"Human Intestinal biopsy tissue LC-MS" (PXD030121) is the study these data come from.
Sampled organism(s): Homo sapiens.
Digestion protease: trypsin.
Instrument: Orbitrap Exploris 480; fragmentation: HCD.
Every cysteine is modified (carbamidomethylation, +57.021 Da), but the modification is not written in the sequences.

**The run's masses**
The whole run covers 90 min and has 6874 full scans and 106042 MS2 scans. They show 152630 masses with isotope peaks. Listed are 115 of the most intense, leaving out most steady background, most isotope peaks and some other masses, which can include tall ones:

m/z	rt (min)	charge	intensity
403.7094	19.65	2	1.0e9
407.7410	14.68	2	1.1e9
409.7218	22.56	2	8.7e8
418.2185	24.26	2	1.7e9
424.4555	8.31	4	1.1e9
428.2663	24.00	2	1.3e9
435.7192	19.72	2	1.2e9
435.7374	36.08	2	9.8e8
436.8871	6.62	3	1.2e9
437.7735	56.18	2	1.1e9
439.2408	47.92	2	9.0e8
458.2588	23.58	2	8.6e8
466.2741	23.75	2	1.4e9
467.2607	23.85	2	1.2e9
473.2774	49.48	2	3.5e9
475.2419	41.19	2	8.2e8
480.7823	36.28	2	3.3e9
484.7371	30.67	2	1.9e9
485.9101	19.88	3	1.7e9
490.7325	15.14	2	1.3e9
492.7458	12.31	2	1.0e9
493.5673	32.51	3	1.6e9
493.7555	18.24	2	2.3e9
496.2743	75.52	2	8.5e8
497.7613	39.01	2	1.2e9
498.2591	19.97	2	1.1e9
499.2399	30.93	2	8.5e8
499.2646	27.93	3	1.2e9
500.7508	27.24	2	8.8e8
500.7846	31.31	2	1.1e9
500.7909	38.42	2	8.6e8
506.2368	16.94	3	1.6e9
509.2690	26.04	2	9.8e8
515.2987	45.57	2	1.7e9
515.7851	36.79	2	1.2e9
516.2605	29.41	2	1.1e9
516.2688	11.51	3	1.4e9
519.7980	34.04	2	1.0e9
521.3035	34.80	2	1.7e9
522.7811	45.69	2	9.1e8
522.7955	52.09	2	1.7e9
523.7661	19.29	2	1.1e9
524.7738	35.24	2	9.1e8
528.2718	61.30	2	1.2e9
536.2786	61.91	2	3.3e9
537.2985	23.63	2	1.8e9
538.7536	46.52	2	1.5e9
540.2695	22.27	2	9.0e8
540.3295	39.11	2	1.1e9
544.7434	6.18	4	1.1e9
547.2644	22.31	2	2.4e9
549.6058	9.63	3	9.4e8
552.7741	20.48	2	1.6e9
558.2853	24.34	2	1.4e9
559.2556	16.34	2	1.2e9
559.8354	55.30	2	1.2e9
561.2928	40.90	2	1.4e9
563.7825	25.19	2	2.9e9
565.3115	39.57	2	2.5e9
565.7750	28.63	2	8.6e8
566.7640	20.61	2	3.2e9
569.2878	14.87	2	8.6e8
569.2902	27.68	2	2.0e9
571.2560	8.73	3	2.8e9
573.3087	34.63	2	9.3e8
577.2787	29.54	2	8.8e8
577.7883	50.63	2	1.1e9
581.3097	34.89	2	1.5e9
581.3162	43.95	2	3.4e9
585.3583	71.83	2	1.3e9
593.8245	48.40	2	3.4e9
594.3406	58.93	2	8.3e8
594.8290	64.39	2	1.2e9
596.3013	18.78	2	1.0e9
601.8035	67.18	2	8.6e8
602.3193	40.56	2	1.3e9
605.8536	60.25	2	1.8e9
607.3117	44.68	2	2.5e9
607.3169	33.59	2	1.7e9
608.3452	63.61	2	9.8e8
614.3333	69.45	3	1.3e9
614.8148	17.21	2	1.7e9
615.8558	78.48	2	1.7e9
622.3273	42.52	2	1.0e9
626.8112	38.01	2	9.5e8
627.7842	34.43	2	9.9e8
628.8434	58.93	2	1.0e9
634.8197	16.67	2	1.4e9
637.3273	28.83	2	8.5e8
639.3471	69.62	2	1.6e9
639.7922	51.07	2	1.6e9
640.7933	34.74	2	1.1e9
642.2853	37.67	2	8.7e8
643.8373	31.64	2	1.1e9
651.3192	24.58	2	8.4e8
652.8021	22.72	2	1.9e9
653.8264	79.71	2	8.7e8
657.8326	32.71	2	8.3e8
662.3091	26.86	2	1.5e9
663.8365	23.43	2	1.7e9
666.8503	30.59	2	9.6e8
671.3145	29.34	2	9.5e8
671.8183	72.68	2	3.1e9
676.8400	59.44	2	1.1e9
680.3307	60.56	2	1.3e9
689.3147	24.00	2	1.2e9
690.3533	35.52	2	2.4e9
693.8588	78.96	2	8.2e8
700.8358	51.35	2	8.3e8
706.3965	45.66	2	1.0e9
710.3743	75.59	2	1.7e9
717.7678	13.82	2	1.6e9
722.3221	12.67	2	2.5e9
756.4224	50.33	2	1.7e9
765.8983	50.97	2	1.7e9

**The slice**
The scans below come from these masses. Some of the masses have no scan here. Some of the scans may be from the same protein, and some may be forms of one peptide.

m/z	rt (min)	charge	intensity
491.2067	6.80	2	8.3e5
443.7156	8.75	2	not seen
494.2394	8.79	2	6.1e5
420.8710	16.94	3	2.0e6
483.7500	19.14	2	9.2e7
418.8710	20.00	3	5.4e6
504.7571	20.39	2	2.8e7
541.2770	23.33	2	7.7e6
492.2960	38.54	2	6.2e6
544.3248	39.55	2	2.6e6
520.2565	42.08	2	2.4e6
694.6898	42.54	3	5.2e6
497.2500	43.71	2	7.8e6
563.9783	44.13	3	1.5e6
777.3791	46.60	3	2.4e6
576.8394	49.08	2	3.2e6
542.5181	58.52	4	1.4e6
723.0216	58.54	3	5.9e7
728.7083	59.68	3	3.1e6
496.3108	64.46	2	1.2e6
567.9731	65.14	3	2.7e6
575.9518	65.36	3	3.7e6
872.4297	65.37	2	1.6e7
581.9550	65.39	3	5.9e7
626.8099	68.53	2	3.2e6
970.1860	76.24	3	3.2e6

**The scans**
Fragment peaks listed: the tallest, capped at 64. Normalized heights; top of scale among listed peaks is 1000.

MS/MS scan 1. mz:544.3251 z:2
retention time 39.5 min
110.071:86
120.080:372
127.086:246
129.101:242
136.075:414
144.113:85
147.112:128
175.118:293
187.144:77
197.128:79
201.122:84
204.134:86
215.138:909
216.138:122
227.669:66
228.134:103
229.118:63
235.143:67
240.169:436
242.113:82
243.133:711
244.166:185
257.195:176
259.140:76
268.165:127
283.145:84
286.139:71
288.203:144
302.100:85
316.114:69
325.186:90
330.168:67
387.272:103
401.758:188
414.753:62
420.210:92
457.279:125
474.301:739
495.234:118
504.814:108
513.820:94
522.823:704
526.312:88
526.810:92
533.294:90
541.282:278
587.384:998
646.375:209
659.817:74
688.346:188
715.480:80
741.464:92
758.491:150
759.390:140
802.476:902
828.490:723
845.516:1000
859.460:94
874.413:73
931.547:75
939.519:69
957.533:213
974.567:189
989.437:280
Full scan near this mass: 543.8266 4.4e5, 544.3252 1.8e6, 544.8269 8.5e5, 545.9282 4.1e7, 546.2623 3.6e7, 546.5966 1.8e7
Top candidate: LESK[Carbamyl]LSVIR (0.90)
Protein: Interleukin-18 (IL18, Q14116)
Ion assignments:
- 175.118: y1
- 201.122: int LS
- 215.138: a2
- 243.133: b2
- 259.140: int SK[Carbamyl]
- 288.203: y2
- 330.168: b3
- 387.272: y3
- 414.753: y7-NH3²⁺
- 457.279: b8²⁺
- 474.301: y4
- 587.384: y5
- 741.464: y6-NH3
- 758.491: y6
- 828.490: y7-NH3
- 845.516: y7
- 957.533: y8-NH3
- 974.567: y8

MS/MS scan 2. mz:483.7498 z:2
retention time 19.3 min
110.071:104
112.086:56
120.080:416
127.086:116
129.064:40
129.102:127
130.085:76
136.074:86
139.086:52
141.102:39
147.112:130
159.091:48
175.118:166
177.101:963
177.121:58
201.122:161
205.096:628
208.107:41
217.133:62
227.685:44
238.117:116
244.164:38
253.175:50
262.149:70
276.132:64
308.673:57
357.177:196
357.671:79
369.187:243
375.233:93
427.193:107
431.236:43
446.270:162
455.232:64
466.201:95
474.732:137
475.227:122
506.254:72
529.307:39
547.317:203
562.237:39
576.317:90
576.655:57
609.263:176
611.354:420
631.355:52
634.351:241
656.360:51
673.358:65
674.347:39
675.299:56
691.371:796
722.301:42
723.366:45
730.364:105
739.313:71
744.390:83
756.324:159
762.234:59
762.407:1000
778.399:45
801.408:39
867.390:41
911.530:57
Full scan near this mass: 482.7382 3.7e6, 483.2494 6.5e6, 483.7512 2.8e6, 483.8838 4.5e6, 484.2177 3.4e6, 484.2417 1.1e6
Top candidate: GFAGSTALSR (0.99)
Protein: Chloride anion exchanger (SLC26A3, P40879)
Ion assignments:
- 112.086: R-NH3 immonium
- 120.080: F immonium
- 129.064: int AG
- 175.118: y1
- 177.101: a2
- 201.122: int LS
- 205.096: b2
- 262.149: y2
- 276.132: b3
- 308.673: y6-H2O²⁺
- 375.233: y3
- 446.270: y4
- 529.307: y5-H2O
- 547.317: y5
- 634.351: y6
- 673.358: y7-H2O
- 674.347: y7-NH3
- 691.371: y7
- 744.390: y8-H2O
- 762.407: y8

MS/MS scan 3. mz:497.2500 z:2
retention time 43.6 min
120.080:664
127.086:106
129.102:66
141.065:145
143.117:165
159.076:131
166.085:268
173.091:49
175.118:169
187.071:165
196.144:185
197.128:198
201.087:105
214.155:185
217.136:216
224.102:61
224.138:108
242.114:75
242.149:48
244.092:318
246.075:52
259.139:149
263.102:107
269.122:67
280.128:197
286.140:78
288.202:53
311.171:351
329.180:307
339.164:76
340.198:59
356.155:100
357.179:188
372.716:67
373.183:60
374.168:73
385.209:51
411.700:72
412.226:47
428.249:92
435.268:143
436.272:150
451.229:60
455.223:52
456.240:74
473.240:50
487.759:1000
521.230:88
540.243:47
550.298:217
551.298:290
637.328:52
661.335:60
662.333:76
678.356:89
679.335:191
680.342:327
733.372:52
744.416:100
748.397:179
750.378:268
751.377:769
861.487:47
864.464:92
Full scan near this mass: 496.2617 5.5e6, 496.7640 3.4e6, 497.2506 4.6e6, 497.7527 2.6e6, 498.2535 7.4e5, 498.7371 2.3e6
Top candidate: ADGIVSK[Carbamyl]NF (0.90)
Protein: Small ribosomal subunit protein eS21 (RPS21, P63220)
Ion assignments:
- 120.080: F immonium
- 159.076: a2
- 166.085: y1
- 187.071: b2
- 244.092: b3
- 263.102: y2-NH3
- 280.128: y2
- 286.140: int DGI
- 329.180: a4
- 339.164: b4-H2O
- 357.179: b4
- 373.183: int SK[Carbamyl]N
- 385.209: int DGIV
- 428.249: a5
- 451.229: y3
- 456.240: b5
- 521.230: y4-NH3
- 637.328: y5

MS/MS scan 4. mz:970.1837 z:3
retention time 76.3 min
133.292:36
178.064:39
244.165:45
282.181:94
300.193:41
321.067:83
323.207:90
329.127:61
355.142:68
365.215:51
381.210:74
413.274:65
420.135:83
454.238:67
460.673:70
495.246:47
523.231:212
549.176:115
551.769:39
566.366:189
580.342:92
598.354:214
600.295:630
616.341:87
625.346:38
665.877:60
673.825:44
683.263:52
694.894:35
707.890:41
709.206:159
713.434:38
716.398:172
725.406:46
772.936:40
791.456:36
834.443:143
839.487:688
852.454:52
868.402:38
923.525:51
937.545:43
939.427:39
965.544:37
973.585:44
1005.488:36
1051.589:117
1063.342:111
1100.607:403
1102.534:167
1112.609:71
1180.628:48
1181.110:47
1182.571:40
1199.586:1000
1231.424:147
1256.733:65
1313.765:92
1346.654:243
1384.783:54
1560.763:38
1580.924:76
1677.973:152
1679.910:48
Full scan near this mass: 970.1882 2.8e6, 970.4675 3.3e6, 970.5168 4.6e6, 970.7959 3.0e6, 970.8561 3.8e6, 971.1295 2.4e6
Top candidate: VTVLGQPK[Carbamyl]ANPTVTLFPPSSEELQANK (0.40)
Protein: Immunoglobulin lambda-1 light chain (P0DOX8) (or a close relative), if the peptide is right
Ion assignments:
- 282.181: b3-H2O
- 300.193: b3
- 413.274: b4
- 454.238: int GQPK[Carbamyl]
- 551.769: y10²⁺
- 580.342: b6-H2O
- 598.354: b6
- 600.295: y11²⁺
- 616.341: b12-H2O²⁺
- 625.346: b12²⁺
- 665.877: b13-H2O²⁺
- 673.825: y12²⁺
- 716.398: b14-H2O²⁺
- 725.406: b14²⁺
- 772.936: b15-H2O²⁺
- 937.545: b9
- 1005.488: y9
- 1051.589: b10
- 1102.534: y10
- 1182.571: y11-NH3
- 1199.586: y11
- 1346.654: y12

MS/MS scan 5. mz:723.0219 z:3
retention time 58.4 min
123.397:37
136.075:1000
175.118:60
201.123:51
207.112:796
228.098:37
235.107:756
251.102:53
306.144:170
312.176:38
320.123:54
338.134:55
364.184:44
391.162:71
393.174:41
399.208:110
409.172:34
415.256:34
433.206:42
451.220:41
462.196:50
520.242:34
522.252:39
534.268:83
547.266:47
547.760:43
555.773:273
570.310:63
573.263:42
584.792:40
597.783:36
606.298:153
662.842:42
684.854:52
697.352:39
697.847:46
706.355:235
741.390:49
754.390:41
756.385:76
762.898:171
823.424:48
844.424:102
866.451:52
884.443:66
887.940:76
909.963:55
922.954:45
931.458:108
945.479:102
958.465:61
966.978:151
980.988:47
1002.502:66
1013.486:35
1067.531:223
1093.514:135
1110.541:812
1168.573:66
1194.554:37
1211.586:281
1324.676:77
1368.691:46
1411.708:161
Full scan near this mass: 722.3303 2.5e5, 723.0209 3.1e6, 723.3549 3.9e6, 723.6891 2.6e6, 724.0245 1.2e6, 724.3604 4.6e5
Top candidate: YAASSYLSLTPEQWK[Carbamyl]SHR (0.90)
Protein: Immunoglobulin lambda-1 light chain (P0DOX8) (or a close relative)
Ion assignments:
- 136.075: Y immonium
- 175.118: y1
- 201.123: int LS
- 207.112: a2
- 235.107: b2
- 251.102: int SY
- 306.144: b3
- 312.176: y2
- 320.123: int SSY-H2O
- 338.134: int SSY
- 364.184: int SYL
- 393.174: b4
- 399.208: y3
- 409.172: int ASSY
- 415.256: int LSLT
- 451.220: int SSYL
- 462.196: b5-H2O
- 547.266: y8-NH3²⁺
- 555.773: y8²⁺
- 570.310: y4
- 597.783: y9-NH3²⁺
- 606.298: y9²⁺
- 662.842: y10²⁺
- 697.352: y11-H2O²⁺
- 697.847: y11-NH3²⁺
- 706.355: y11²⁺
- 754.390: y12-NH3²⁺
- 756.385: y5
- 762.898: y12²⁺
- 844.424: y13²⁺
- 884.443: y6
- 887.940: y14²⁺
- 922.954: y15-NH3²⁺
- 931.458: y15²⁺
- 958.465: y16-NH3²⁺
- 966.978: y16²⁺
- 1002.502: y17²⁺
- 1013.486: y7
- 1093.514: y8-NH3
- 1110.541: y8
- 1194.554: y9-NH3
- 1211.586: y9
- 1324.676: y10
- 1411.708: y11

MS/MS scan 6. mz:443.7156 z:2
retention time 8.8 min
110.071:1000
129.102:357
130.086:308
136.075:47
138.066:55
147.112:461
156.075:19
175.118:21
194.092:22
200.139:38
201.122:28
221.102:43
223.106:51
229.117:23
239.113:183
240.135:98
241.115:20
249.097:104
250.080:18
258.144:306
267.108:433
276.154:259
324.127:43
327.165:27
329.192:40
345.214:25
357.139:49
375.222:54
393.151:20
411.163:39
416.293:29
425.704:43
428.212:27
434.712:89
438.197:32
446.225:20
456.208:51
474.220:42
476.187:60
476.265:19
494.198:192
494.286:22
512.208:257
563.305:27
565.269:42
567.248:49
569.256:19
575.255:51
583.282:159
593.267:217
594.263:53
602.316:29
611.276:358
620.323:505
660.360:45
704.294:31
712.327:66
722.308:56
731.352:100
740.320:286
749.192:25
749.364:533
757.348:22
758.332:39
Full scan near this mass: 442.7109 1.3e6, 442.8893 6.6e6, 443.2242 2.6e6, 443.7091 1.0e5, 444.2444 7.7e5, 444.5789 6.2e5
Top candidate: HEGSTVEK (0.99)
Protein: Immunoglobulin lambda-1 light chain (P0DOX8) (or a close relative)
Ion assignments:
- 110.071: H immonium
- 129.102: y1-H2O
- 130.086: y1-NH3
- 147.112: y1
- 201.122: int TV
- 229.117: int VE
- 239.113: a2
- 249.097: b2-H2O
- 258.144: y2-H2O
- 267.108: b2
- 276.154: y2
- 324.127: b3
- 375.222: y3
- 393.151: b4-H2O
- 411.163: b4
- 434.712: precursor-H2O²⁺
- 476.265: y4
- 494.198: b5-H2O
- 512.208: b5
- 563.305: y5
- 583.282: a6
- 593.267: b6-H2O
- 602.316: y6-H2O
- 611.276: b6
- 620.323: y6
- 712.327: a7
- 722.308: b7-H2O
- 731.352: y7-H2O
- 740.320: b7
- 749.364: y7

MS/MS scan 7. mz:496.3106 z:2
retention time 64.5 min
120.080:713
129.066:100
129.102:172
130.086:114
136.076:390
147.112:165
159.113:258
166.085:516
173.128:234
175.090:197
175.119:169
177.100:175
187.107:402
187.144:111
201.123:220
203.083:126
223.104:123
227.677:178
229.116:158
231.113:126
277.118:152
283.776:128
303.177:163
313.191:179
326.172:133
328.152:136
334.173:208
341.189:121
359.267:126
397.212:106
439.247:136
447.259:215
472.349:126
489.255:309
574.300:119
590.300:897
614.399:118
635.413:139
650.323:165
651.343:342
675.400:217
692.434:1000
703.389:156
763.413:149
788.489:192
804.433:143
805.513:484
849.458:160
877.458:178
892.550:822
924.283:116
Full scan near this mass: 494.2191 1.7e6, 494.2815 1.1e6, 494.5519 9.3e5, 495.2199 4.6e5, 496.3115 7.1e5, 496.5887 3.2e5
Top candidate: VSIGYLLVK (0.99)
Protein: Collagen alpha-2(IV) chain (COL4A2, P08572)
Ion assignments:
- 129.102: y1-H2O
- 130.086: y1-NH3
- 136.076: Y immonium
- 147.112: y1
- 159.113: a2
- 187.107: b2
- 359.267: y3
- 447.259: int IGYL
- 472.349: y4
- 635.413: y5
- 675.400: y6-NH3
- 692.434: y6
- 788.489: y7-NH3
- 805.513: y7
- 892.550: y8

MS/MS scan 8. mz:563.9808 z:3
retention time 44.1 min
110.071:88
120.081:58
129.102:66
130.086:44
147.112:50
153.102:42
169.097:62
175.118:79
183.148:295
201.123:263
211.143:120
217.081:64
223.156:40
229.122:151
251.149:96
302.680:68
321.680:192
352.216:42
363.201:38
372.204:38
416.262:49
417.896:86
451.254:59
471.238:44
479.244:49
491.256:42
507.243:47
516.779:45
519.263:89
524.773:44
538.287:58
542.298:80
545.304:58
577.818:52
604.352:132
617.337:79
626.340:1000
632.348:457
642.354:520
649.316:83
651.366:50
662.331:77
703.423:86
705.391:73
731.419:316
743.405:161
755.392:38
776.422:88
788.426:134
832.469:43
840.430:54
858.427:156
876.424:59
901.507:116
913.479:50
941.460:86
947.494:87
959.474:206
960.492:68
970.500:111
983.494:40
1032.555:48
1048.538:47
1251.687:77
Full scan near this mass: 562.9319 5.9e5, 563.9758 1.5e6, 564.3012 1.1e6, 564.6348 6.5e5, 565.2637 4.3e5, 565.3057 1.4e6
Top candidate: VEPIPAIGHATLGTASR (0.99)
Protein: Forkhead box protein K2 (FOXK2, Q01167)
Ion assignments:
- 110.071: H immonium
- 175.118: y1
- 201.123: a2
- 229.122: b2
- 491.256: y5
- 542.298: y11²⁺
- 577.818: y12²⁺
- 604.352: y6
- 617.337: y13-H2O²⁺
- 626.340: y13²⁺
- 705.391: y7
- 731.419: y15²⁺
- 776.422: y8
- 913.479: y9
- 970.500: y10
- 1251.687: y13

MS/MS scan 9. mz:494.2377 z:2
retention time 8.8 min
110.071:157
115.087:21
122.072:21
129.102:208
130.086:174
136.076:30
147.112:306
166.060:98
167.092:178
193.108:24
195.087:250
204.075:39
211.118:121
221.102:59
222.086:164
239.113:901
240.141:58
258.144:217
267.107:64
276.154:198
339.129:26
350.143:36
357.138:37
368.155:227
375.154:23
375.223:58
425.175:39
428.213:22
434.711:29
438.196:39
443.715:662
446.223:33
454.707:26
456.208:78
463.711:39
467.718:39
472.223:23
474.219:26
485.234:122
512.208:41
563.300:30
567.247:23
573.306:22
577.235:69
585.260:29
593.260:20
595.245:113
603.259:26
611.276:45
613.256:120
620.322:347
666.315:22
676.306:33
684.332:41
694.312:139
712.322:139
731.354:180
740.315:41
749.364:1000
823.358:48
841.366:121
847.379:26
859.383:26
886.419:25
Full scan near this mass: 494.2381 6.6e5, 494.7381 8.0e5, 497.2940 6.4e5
Relative to scan 6, this peptide measures about 101.04 Da heavier. Recurring here: scan 6's y1, y2, y3, y5, y6 and y7. Moved by the same mass: scan 6's b2 to 368.155 (b3 here), b3 to 425.175 (b4 here), b4 to 512.208 (b5 here), b5 to 613.256 (b6 here), b6 to 712.322 (b7 here).
Top candidate: THEGSTVEK (0.99)
Protein: Immunoglobulin lambda-1 light chain (P0DOX8) (or a close relative)
Ion assignments:
- 110.071: H immonium
- 129.102: y1-H2O
- 130.086: y1-NH3
- 147.112: y1
- 211.118: a2
- 221.102: b2-H2O
- 239.113: b2
- 258.144: y2-H2O
- 267.107: int HE
- 276.154: y2
- 350.143: b3-H2O
- 368.155: b3
- 375.223: y3
- 425.175: b4
- 434.711: y8-H2O²⁺
- 443.715: y8²⁺
- 485.234: precursor-H2O²⁺
- 512.208: b5
- 563.300: y5
- 585.260: a6
- 595.245: b6-H2O
- 613.256: b6
- 620.322: y6
- 684.332: a7
- 694.312: b7-H2O
- 712.322: b7
- 731.354: y7-H2O
- 749.364: y7
- 823.358: b8-H2O
- 841.366: b8
- 886.419: y8

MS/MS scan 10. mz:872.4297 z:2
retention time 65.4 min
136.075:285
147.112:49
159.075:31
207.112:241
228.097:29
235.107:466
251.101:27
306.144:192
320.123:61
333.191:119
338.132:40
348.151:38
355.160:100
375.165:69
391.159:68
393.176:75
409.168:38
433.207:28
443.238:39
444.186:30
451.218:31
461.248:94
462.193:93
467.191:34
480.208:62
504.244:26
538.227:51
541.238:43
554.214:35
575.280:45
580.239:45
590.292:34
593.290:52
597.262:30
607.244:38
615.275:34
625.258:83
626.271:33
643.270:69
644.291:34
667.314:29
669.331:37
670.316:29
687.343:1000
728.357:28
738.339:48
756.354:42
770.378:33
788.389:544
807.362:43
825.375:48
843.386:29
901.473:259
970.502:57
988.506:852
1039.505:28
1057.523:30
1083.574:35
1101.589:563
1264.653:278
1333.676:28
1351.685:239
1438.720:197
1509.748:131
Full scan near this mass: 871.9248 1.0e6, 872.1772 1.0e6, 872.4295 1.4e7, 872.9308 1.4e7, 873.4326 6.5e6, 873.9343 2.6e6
Against scan 5, this peptide measures about 423.20 Da lighter. Recurring here: that scan's b2, b3 and b4. Moved by the same mass: scan 5's y4 to 147.112 (y1 here), y5 to 333.191 (y2 here), y6 to 461.248 (y3 here), y7 to 590.292 (y4 here), y8 to 687.343 (y5 here).
Top candidate: YAASSYLSLTPEQWK (0.99)
Protein: Immunoglobulin lambda-1 light chain (P0DOX8) (or a close relative)
Ion assignments:
- 136.075: Y immonium
- 147.112: y1
- 159.075: int AS
- 207.112: a2
- 235.107: b2
- 251.101: int SY
- 306.144: b3
- 320.123: int SSY-H2O
- 333.191: y2
- 338.132: int SSY
- 355.160: int PEQ
- 375.165: b4-H2O
- 393.176: b4
- 409.168: int ASSY
- 443.238: y3-H2O
- 444.186: int EQW
- 451.218: int SSYL
- 461.248: y3
- 462.193: b5-H2O
- 480.208: b5
- 541.238: int PEQW
- 590.292: y4
- 615.275: a6
- 625.258: b6-H2O
- 643.270: b6
- 669.331: y5-H2O
- 670.316: y5-NH3
- 687.343: y5
- 728.357: a7
- 738.339: b7-H2O
- 756.354: b7
- 770.378: y6-H2O
- 788.389: y6
- 825.375: b8-H2O
- 843.386: b8
- 901.473: y7
- 970.502: y8-H2O
- 988.506: y8
- 1039.505: b10-H2O
- 1057.523: b10
- 1083.574: y9-H2O
- 1101.589: y9
- 1264.653: y10
- 1333.676: y11-H2O
- 1351.685: y11
- 1438.720: y12
- 1509.748: y13

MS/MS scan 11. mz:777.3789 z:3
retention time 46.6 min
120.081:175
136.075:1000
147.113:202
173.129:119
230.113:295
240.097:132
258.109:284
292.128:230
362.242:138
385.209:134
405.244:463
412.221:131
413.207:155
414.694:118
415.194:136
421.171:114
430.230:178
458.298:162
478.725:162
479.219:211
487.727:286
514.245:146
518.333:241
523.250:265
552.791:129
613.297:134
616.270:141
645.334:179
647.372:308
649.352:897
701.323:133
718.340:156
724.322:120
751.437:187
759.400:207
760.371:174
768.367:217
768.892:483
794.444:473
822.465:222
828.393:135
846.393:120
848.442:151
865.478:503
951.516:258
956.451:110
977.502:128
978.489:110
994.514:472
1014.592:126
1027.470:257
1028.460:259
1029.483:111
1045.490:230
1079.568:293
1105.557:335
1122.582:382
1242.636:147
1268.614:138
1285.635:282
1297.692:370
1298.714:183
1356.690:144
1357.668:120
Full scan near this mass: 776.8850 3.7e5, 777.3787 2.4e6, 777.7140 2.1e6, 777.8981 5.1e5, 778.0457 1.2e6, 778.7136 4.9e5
Top candidate: no reliable match

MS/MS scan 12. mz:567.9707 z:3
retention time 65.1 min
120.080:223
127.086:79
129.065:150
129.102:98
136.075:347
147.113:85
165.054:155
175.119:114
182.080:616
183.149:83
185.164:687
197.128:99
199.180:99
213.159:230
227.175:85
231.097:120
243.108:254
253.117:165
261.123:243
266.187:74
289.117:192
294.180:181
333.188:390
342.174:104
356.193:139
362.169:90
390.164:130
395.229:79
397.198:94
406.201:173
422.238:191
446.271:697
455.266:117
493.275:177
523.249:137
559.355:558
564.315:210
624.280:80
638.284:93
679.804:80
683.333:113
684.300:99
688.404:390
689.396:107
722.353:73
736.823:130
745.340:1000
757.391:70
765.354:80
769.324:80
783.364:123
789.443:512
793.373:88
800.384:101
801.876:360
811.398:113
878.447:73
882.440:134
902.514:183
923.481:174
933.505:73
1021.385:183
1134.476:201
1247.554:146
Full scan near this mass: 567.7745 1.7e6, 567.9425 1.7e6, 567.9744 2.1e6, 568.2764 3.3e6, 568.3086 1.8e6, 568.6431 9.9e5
Top candidate: GAGTNEK[Carbamyl]VLTEIIASR (0.85)
Protein: Annexin A5 (ANXA5, P08758)
Ion assignments:
- 129.065: b2
- 175.119: y1
- 333.188: y3
- 395.229: y7²⁺
- 446.271: y4
- 559.355: y5
- 684.300: b7-NH3
- 688.404: y6
- 783.364: b8-NH3
- 789.443: y7
- 800.384: b8

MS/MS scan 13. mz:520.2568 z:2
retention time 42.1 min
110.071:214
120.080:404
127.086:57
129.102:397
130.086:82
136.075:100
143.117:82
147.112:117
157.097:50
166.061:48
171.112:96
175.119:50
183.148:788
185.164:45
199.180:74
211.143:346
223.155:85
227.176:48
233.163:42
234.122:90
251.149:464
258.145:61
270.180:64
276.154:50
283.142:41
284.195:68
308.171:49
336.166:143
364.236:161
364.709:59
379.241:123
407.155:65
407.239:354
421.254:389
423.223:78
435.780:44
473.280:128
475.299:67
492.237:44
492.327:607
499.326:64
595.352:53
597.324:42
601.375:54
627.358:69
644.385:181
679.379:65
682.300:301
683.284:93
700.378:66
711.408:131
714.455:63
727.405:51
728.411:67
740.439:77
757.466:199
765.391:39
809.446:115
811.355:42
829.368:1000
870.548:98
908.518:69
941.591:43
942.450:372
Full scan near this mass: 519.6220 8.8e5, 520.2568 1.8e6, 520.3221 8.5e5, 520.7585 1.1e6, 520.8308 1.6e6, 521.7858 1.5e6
Top candidate: PLFGSDFEK (0.99)
Protein: Interferon regulatory factor 2-binding protein 1 (IRF2BP1, Q8IU81)
Ion assignments:
- 120.080: F immonium
- 129.102: y1-H2O
- 130.086: y1-NH3
- 147.112: y1
- 183.148: a2
- 211.143: b2
- 258.145: y2-H2O
- 276.154: y2
- 407.155: int FGSD
- 423.223: y3
- 682.300: y6
- 811.355: y7-H2O
- 829.368: y7
- 942.450: y8

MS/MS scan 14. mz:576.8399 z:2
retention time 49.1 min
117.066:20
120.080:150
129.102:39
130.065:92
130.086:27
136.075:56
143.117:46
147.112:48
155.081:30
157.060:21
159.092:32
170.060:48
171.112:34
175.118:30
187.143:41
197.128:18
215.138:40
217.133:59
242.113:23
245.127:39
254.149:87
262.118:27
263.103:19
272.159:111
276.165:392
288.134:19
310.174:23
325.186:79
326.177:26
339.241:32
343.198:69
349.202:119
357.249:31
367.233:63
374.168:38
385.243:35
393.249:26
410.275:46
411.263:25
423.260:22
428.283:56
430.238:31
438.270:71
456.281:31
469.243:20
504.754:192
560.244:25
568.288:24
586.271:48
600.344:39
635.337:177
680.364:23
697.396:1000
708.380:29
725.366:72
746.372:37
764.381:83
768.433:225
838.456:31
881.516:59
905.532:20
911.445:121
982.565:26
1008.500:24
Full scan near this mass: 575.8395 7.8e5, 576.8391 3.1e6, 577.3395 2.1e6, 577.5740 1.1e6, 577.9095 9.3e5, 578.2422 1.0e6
Top candidate: GLTLAPGLSPAR (0.99)
Protein: Interferon regulatory factor 2-binding protein 1 (IRF2BP1, Q8IU81)
Ion assignments:
- 143.117: a2
- 155.081: int PG
- 171.112: b2
- 175.118: y1
- 187.143: int LT-CO
- 197.128: int LT-H2O
- 215.138: int LT
- 254.149: b3-H2O
- 272.159: b3
- 349.202: y7²⁺
- 357.249: a4
- 367.233: b4-H2O
- 385.243: b4
- 428.283: a5
- 430.238: y4
- 438.270: b5-H2O
- 456.281: b5
- 600.344: y6
- 680.364: y7-NH3
- 697.396: y7
- 768.433: y8
- 881.516: y9
- 982.565: y10

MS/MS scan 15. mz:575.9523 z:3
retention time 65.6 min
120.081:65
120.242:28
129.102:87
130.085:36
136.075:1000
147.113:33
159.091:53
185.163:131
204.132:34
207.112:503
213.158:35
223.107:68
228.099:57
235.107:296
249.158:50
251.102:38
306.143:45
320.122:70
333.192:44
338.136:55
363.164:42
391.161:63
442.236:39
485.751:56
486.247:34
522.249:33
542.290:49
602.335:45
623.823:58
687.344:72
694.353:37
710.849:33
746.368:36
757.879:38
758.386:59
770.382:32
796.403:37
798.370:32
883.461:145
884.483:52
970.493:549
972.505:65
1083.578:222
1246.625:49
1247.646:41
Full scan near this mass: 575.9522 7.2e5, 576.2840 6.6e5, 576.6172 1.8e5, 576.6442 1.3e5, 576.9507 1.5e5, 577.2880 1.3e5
Relative to scan 10, this peptide measures about 18.01 Da lighter. Shared peaks include scan 10's b2, b3, y1, y2 and y5. Moved by the same mass: that scan's y6 to 770.382, y7 to 883.461, y8 to 970.493, y9 to 1083.578, y10 to 1246.625.
Top candidate: YAASSYLSLT[Dehydrated]PEQWK (0.85)
Protein: Immunoglobulin lambda-1 light chain (P0DOX8) (or a close relative)
Ion assignments:
- 129.102: y1-H2O
- 130.085: y1-NH3
- 136.075: Y immonium
- 147.113: y1
- 159.091: W immonium
- 207.112: a2
- 223.107: int SY-CO
- 235.107: b2
- 251.102: int SY
- 306.143: b3
- 320.122: int SSY-H2O
- 333.192: y2
- 338.136: int SSY
- 442.236: y7²⁺
- 485.751: y8²⁺
- 542.290: y9²⁺
- 623.823: y10²⁺
- 687.344: y5
- 710.849: y12²⁺
- 746.368: y13²⁺
- 770.382: y6
- 883.461: y7
- 970.493: y8
- 1083.578: y9
- 1246.625: y10

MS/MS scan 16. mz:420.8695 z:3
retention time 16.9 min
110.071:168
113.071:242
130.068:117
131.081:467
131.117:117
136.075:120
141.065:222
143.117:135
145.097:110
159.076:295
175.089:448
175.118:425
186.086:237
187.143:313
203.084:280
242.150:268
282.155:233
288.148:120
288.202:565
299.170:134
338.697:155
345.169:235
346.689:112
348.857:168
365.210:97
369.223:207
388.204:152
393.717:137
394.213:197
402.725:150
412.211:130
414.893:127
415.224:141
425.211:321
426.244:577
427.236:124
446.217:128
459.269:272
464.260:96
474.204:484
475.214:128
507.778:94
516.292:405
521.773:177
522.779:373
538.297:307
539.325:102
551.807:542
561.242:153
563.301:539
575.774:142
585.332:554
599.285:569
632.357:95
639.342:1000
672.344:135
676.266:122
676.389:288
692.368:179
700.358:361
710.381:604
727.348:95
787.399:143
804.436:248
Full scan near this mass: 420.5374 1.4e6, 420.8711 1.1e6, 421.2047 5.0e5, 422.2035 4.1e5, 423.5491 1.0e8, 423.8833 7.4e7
Top candidate: RMGESDD[Dehydrated]SILR (0.50); or RMGESDDS[Dehydrated]ILR (0.40)
Too few site-determining ions to place the modification firmly.
Protein: Small ribosomal subunit protein eS21 (RPS21, P63220)
Ion assignments (first sequence):
- 175.118: y1
- 288.148: b2
- 288.202: y2
- 345.169: b3
- 446.217: a4
- 474.204: b4
- 561.242: b5
- 585.332: y5
- 676.266: b6
- 700.358: y6
- 787.399: y7

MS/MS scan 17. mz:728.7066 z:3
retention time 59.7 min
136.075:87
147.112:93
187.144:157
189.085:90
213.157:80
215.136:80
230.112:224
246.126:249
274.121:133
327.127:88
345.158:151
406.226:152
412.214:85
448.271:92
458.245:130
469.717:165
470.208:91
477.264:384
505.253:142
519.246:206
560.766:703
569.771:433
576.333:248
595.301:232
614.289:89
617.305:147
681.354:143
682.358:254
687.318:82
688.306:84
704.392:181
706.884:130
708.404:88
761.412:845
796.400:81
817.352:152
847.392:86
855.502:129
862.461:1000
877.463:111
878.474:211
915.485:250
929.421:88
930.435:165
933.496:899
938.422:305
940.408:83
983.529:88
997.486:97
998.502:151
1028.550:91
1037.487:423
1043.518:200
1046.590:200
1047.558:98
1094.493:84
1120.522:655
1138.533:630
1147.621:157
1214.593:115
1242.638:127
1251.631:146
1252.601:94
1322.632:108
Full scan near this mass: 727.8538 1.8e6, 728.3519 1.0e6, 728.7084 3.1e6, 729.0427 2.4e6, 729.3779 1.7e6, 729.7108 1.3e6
Top candidate: CLAIHPDMVTIATGQVAGTTK (0.99)
Protein: Echinoderm microtubule-associated protein-like 2 (EML2, O95834)
Ion assignments:
- 147.112: y1
- 230.112: int ATG
- 246.126: a2
- 274.121: b2
- 345.158: b3
- 406.226: y4
- 458.245: b4
- 469.717: b8²⁺
- 477.264: y5
- 519.246: b9²⁺
- 560.766: b10-H2O²⁺
- 569.771: b10²⁺
- 576.333: y6
- 595.301: b5
- 617.305: b11-H2O²⁺
- 704.392: y7
- 761.412: y8
- 862.461: y9
- 915.485: y10-H2O
- 933.496: y10
- 938.422: b8
- 1037.487: b9
- 1046.590: y11
- 1120.522: b10-H2O
- 1138.533: b10
- 1147.621: y12

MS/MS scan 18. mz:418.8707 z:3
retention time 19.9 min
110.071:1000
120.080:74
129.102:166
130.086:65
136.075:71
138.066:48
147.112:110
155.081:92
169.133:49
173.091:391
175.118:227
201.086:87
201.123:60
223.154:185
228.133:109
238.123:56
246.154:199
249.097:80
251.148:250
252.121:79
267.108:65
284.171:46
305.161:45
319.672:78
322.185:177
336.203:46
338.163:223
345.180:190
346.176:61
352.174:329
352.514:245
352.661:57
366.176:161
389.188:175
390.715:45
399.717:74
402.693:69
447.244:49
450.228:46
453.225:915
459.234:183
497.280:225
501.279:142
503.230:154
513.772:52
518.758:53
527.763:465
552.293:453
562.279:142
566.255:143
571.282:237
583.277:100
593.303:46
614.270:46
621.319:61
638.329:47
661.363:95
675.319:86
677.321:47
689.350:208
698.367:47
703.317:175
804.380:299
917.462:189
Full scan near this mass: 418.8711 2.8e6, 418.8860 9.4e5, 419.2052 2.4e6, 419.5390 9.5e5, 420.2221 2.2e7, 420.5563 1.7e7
Top candidate: AEHLDHVMFR (0.99)
Protein: Phosphoacetylglucosamine mutase (PGM3, O95394)
Ion assignments:
- 110.071: H immonium
- 120.080: F immonium
- 173.091: a2
- 175.118: y1
- 201.086: b2
- 223.154: int HL-CO
- 249.097: int EH-H2O
- 251.148: int HL
- 267.108: int EH
- 305.161: y2-NH3
- 322.185: y2
- 345.180: y5²⁺
- 366.176: int HLD
- 402.693: y6²⁺
- 450.228: y7-H2O²⁺
- 453.225: y3
- 459.234: y7²⁺
- 503.230: int HLDH
- 518.758: y8-H2O²⁺
- 527.763: y8²⁺
- 552.293: y4
- 566.255: b5
- 583.277: y9-H2O²⁺
- 675.319: a6
- 689.350: y5
- 703.317: b6
- 804.380: y6
- 917.462: y7

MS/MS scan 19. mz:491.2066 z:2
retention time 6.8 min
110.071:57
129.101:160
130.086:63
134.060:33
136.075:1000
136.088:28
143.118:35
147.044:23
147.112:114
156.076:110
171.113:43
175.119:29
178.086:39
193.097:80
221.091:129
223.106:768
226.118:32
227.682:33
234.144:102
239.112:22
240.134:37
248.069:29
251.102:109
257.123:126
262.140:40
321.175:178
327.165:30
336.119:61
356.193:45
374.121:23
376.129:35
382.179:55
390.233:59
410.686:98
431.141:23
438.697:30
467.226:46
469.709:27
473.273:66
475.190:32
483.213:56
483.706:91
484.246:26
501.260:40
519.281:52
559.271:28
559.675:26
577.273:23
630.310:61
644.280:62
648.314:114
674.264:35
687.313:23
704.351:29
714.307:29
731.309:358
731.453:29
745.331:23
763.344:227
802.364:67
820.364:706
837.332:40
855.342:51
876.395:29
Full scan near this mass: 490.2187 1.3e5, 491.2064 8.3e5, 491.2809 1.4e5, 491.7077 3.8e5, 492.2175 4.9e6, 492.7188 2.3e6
Top candidate: SYSCQVTH (0.99)
Protein: Immunoglobulin lambda-1 light chain (P0DOX8) (or a close relative)
Ion assignments:
- 110.071: H immonium
- 136.075: Y immonium
- 156.076: y1
- 223.106: a2
- 239.112: y2-H2O
- 248.069: int SC
- 251.102: b2
- 257.123: y2
- 356.193: y3
- 376.129: int SCQ
- 467.226: y4-NH3
- 484.246: y4
- 644.280: y5
- 731.309: y6

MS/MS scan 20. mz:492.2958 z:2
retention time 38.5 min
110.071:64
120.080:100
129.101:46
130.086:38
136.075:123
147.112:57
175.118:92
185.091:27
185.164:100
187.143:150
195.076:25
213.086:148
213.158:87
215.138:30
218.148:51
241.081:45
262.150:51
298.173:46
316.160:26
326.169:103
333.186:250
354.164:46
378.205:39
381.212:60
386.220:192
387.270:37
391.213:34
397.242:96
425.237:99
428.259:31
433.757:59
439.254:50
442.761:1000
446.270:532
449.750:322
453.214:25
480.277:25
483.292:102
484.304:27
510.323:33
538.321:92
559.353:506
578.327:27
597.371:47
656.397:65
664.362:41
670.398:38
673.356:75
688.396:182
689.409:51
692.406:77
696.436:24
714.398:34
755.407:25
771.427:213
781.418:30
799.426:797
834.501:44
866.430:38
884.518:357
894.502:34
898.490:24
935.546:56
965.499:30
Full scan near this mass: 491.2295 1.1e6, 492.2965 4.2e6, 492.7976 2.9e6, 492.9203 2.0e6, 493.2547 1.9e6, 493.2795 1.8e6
Relative to scan 12, the neutral mass is about 718.31 Da lighter. The peaks in common include that scan's y1, y3, y4, y5 and y6.
Top candidate: VLT[Dehydrated]EIIASR (0.90)
Protein: Annexin A5 (ANXA5, P08758)
Ion assignments:
- 175.118: y1
- 185.091: int T[Dehydrated]E-CO
- 185.164: a2
- 195.076: int T[Dehydrated]E-H2O
- 213.086: int T[Dehydrated]E
- 213.158: b2
- 262.150: y2
- 316.160: y3-NH3
- 326.169: int LT[Dehydrated]E
- 333.186: y3
- 386.220: y7²⁺
- 397.242: a4
- 425.237: b4
- 428.259: y4-H2O
- 433.757: y8-H2O²⁺
- 439.254: int LT[Dehydrated]EI
- 442.761: y8²⁺
- 446.270: y4
- 483.292: precursor-H2O²⁺
- 510.323: a5
- 538.321: b5
- 559.353: y5
- 688.396: y6
- 771.427: y7
- 884.518: y8

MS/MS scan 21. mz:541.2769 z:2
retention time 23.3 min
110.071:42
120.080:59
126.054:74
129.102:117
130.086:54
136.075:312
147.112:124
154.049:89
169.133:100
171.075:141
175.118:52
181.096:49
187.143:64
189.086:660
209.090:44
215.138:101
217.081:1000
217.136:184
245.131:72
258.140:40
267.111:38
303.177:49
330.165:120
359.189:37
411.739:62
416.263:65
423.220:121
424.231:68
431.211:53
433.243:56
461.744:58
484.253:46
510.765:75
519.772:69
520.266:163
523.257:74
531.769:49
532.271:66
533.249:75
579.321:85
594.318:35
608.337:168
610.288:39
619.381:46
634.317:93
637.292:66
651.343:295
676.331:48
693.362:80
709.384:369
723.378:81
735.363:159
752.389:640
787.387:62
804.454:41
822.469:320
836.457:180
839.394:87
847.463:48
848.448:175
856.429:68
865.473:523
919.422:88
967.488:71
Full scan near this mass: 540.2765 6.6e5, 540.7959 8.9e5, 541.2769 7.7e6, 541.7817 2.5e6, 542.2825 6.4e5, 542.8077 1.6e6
Top candidate: SELTGK[Carbamyl]FEK (0.90)
Protein: Annexin A5 (ANXA5, P08758)
Ion assignments:
- 120.080: F immonium
- 129.102: y1-H2O
- 130.086: y1-NH3
- 147.112: y1
- 187.143: int LT-CO
- 189.086: a2
- 215.138: int LT
- 217.081: b2
- 330.165: b3
- 423.220: y3
- 424.231: y7-H2O²⁺
- 431.211: b4
- 433.243: y7²⁺
- 532.271: precursor-H2O²⁺
- 594.318: y4
- 634.317: y5-NH3
- 651.343: y5
- 735.363: y6-NH3
- 752.389: y6
- 847.463: y7-H2O
- 848.448: y7-NH3
- 865.473: y7

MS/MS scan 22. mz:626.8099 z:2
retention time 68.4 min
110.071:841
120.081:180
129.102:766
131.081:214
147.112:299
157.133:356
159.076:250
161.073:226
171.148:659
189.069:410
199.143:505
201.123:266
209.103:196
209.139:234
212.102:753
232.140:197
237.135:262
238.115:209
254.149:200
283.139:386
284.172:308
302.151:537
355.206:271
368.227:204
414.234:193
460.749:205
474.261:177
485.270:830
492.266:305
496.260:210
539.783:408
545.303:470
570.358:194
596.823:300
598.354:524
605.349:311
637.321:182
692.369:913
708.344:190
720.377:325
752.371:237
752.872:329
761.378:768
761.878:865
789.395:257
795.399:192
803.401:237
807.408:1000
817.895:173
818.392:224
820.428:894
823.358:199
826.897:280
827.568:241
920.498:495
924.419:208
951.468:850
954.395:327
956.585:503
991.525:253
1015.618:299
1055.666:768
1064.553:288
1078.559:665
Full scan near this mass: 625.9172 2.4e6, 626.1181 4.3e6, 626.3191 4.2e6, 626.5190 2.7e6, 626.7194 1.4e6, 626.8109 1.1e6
Top candidate: GMLMQFAEIGR (0.99)
Protein: Chloride anion exchanger (SLC26A3, P40879)
Ion assignments:
- 120.081: F immonium
- 161.073: a2
- 189.069: b2
- 232.140: y2
- 302.151: b3
- 474.261: y4
- 545.303: y5
- 692.369: y6
- 803.401: y7-NH3
- 820.428: y7
- 951.468: y8
- 1064.553: y9

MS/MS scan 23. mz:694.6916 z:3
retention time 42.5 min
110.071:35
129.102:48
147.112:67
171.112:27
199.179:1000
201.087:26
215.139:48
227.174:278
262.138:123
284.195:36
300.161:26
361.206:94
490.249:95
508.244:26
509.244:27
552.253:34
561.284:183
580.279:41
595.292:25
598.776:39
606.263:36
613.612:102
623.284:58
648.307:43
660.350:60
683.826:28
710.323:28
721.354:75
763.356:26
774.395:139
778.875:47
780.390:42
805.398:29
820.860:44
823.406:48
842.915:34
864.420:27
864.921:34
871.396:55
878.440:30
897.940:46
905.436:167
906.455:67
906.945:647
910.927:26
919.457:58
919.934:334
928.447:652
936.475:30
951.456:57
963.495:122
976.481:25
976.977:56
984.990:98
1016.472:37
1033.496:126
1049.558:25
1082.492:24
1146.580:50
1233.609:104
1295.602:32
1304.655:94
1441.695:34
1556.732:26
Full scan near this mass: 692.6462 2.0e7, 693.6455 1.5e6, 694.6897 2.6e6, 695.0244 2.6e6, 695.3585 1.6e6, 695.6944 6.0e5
Top candidate: IIGAK[Carbamyl]DHASIQMNVAEVDK (0.90)
Protein: Small ribosomal subunit protein eS21 (RPS21, P63220)
Ion assignments:
- 110.071: H immonium
- 129.102: y1-H2O
- 147.112: y1
- 171.112: int IG
- 199.179: a2
- 201.087: int AE
- 227.174: b2
- 262.138: y2
- 284.195: b3
- 361.206: y3
- 490.249: y4
- 508.244: y9-H2O²⁺
- 561.284: y5
- 660.350: y6
- 721.354: y13²⁺
- 774.395: y7
- 778.875: y14²⁺
- 864.420: y15²⁺
- 864.921: y15²⁺ iso1
- 905.436: y8
- 919.457: b9-NH3
- 919.934: y17-NH3²⁺
- 928.447: y17²⁺
- 936.475: b9
- 976.481: y18-NH3²⁺
- 976.977: y18-NH3²⁺ iso1
- 984.990: y18²⁺
- 1016.472: y9-NH3
- 1033.496: y9
- 1049.558: b10
- 1146.580: y10
- 1233.609: y11
- 1304.655: y12
- 1441.695: y13
- 1556.732: y14

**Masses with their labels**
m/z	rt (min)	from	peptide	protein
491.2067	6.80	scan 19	SYSCQVTH	Immunoglobulin lambda-1 light chain (P0DOX8) (or a close relative)
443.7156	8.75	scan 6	HEGSTVEK	Immunoglobulin lambda-1 light chain (P0DOX8) (or a close relative)
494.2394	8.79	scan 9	THEGSTVEK	Immunoglobulin lambda-1 light chain (P0DOX8) (or a close relative)
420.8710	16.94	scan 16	RMGESDD[Dehydrated]SILR (site uncertain)	RPS21
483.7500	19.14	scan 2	GFAGSTALSR	SLC26A3
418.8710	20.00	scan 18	AEHLDHVMFR	PGM3
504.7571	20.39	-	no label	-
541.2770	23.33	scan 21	SELTGK[Carbamyl]FEK	ANXA5
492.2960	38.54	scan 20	VLT[Dehydrated]EIIASR	ANXA5
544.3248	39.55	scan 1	LESK[Carbamyl]LSVIR	IL18
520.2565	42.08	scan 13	PLFGSDFEK	IRF2BP1
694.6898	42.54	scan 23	IIGAK[Carbamyl]DHASIQMNVAEVDK	RPS21
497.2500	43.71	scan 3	ADGIVSK[Carbamyl]NF	RPS21
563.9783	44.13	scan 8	VEPIPAIGHATLGTASR	FOXK2
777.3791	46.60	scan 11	no label	-
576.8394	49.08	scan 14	GLTLAPGLSPAR	IRF2BP1
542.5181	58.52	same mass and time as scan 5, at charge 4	YAASSYLSLTPEQWK[Carbamyl]SHR	Immunoglobulin lambda-1 light chain (P0DOX8) (or a close relative)
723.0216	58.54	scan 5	YAASSYLSLTPEQWK[Carbamyl]SHR	Immunoglobulin lambda-1 light chain (P0DOX8) (or a close relative)
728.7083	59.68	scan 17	CLAIHPDMVTIATGQVAGTTK	EML2
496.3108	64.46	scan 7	VSIGYLLVK	COL4A2
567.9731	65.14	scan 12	GAGTNEK[Carbamyl]VLTEIIASR	ANXA5
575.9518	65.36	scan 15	YAASSYLSLT[Dehydrated]PEQWK	Immunoglobulin lambda-1 light chain (P0DOX8) (or a close relative)
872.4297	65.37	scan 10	YAASSYLSLTPEQWK	Immunoglobulin lambda-1 light chain (P0DOX8) (or a close relative)
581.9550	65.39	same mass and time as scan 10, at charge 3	YAASSYLSLTPEQWK	Immunoglobulin lambda-1 light chain (P0DOX8) (or a close relative)
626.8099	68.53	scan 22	GMLMQFAEIGR	SLC26A3
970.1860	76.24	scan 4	VTVLGQPK[Carbamyl]ANPTVTLFPPSSEELQANK (only a guess)	Immunoglobulin lambda-1 light chain (P0DOX8) (or a close relative), if the peptide is right

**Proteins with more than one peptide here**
- Scans 2 and 22: 2 peptides of Chloride anion exchanger (SLC26A3, P40879). These scans cover residues 390-399 and 450-460 of its 764 residues.
- Scans 3, 16 and 23: 3 peptides of Small ribosomal subunit protein eS21 (RPS21, P63220). These scans cover residues 23-41, 61-71 and 75-83 of its 83 residues.
- Scans 5, 6, 9, 10, 15 and 19: 5 peptides of Immunoglobulin lambda-1 light chain (P0DOX8). These scans cover residues 176-208 of its 216 residues. Each could also come from a close relative. Scan 4 may belong here too.
- Scans 12, 20 and 21: 3 peptides of Annexin A5 (ANXA5, P08758). These scans cover residues 71-79 and 102-117 of its 320 residues.
- Scans 13 and 14: 2 peptides of Interferon regulatory factor 2-binding protein 1 (IRF2BP1, Q8IU81). These scans cover residues 178-198 of its 584 residues.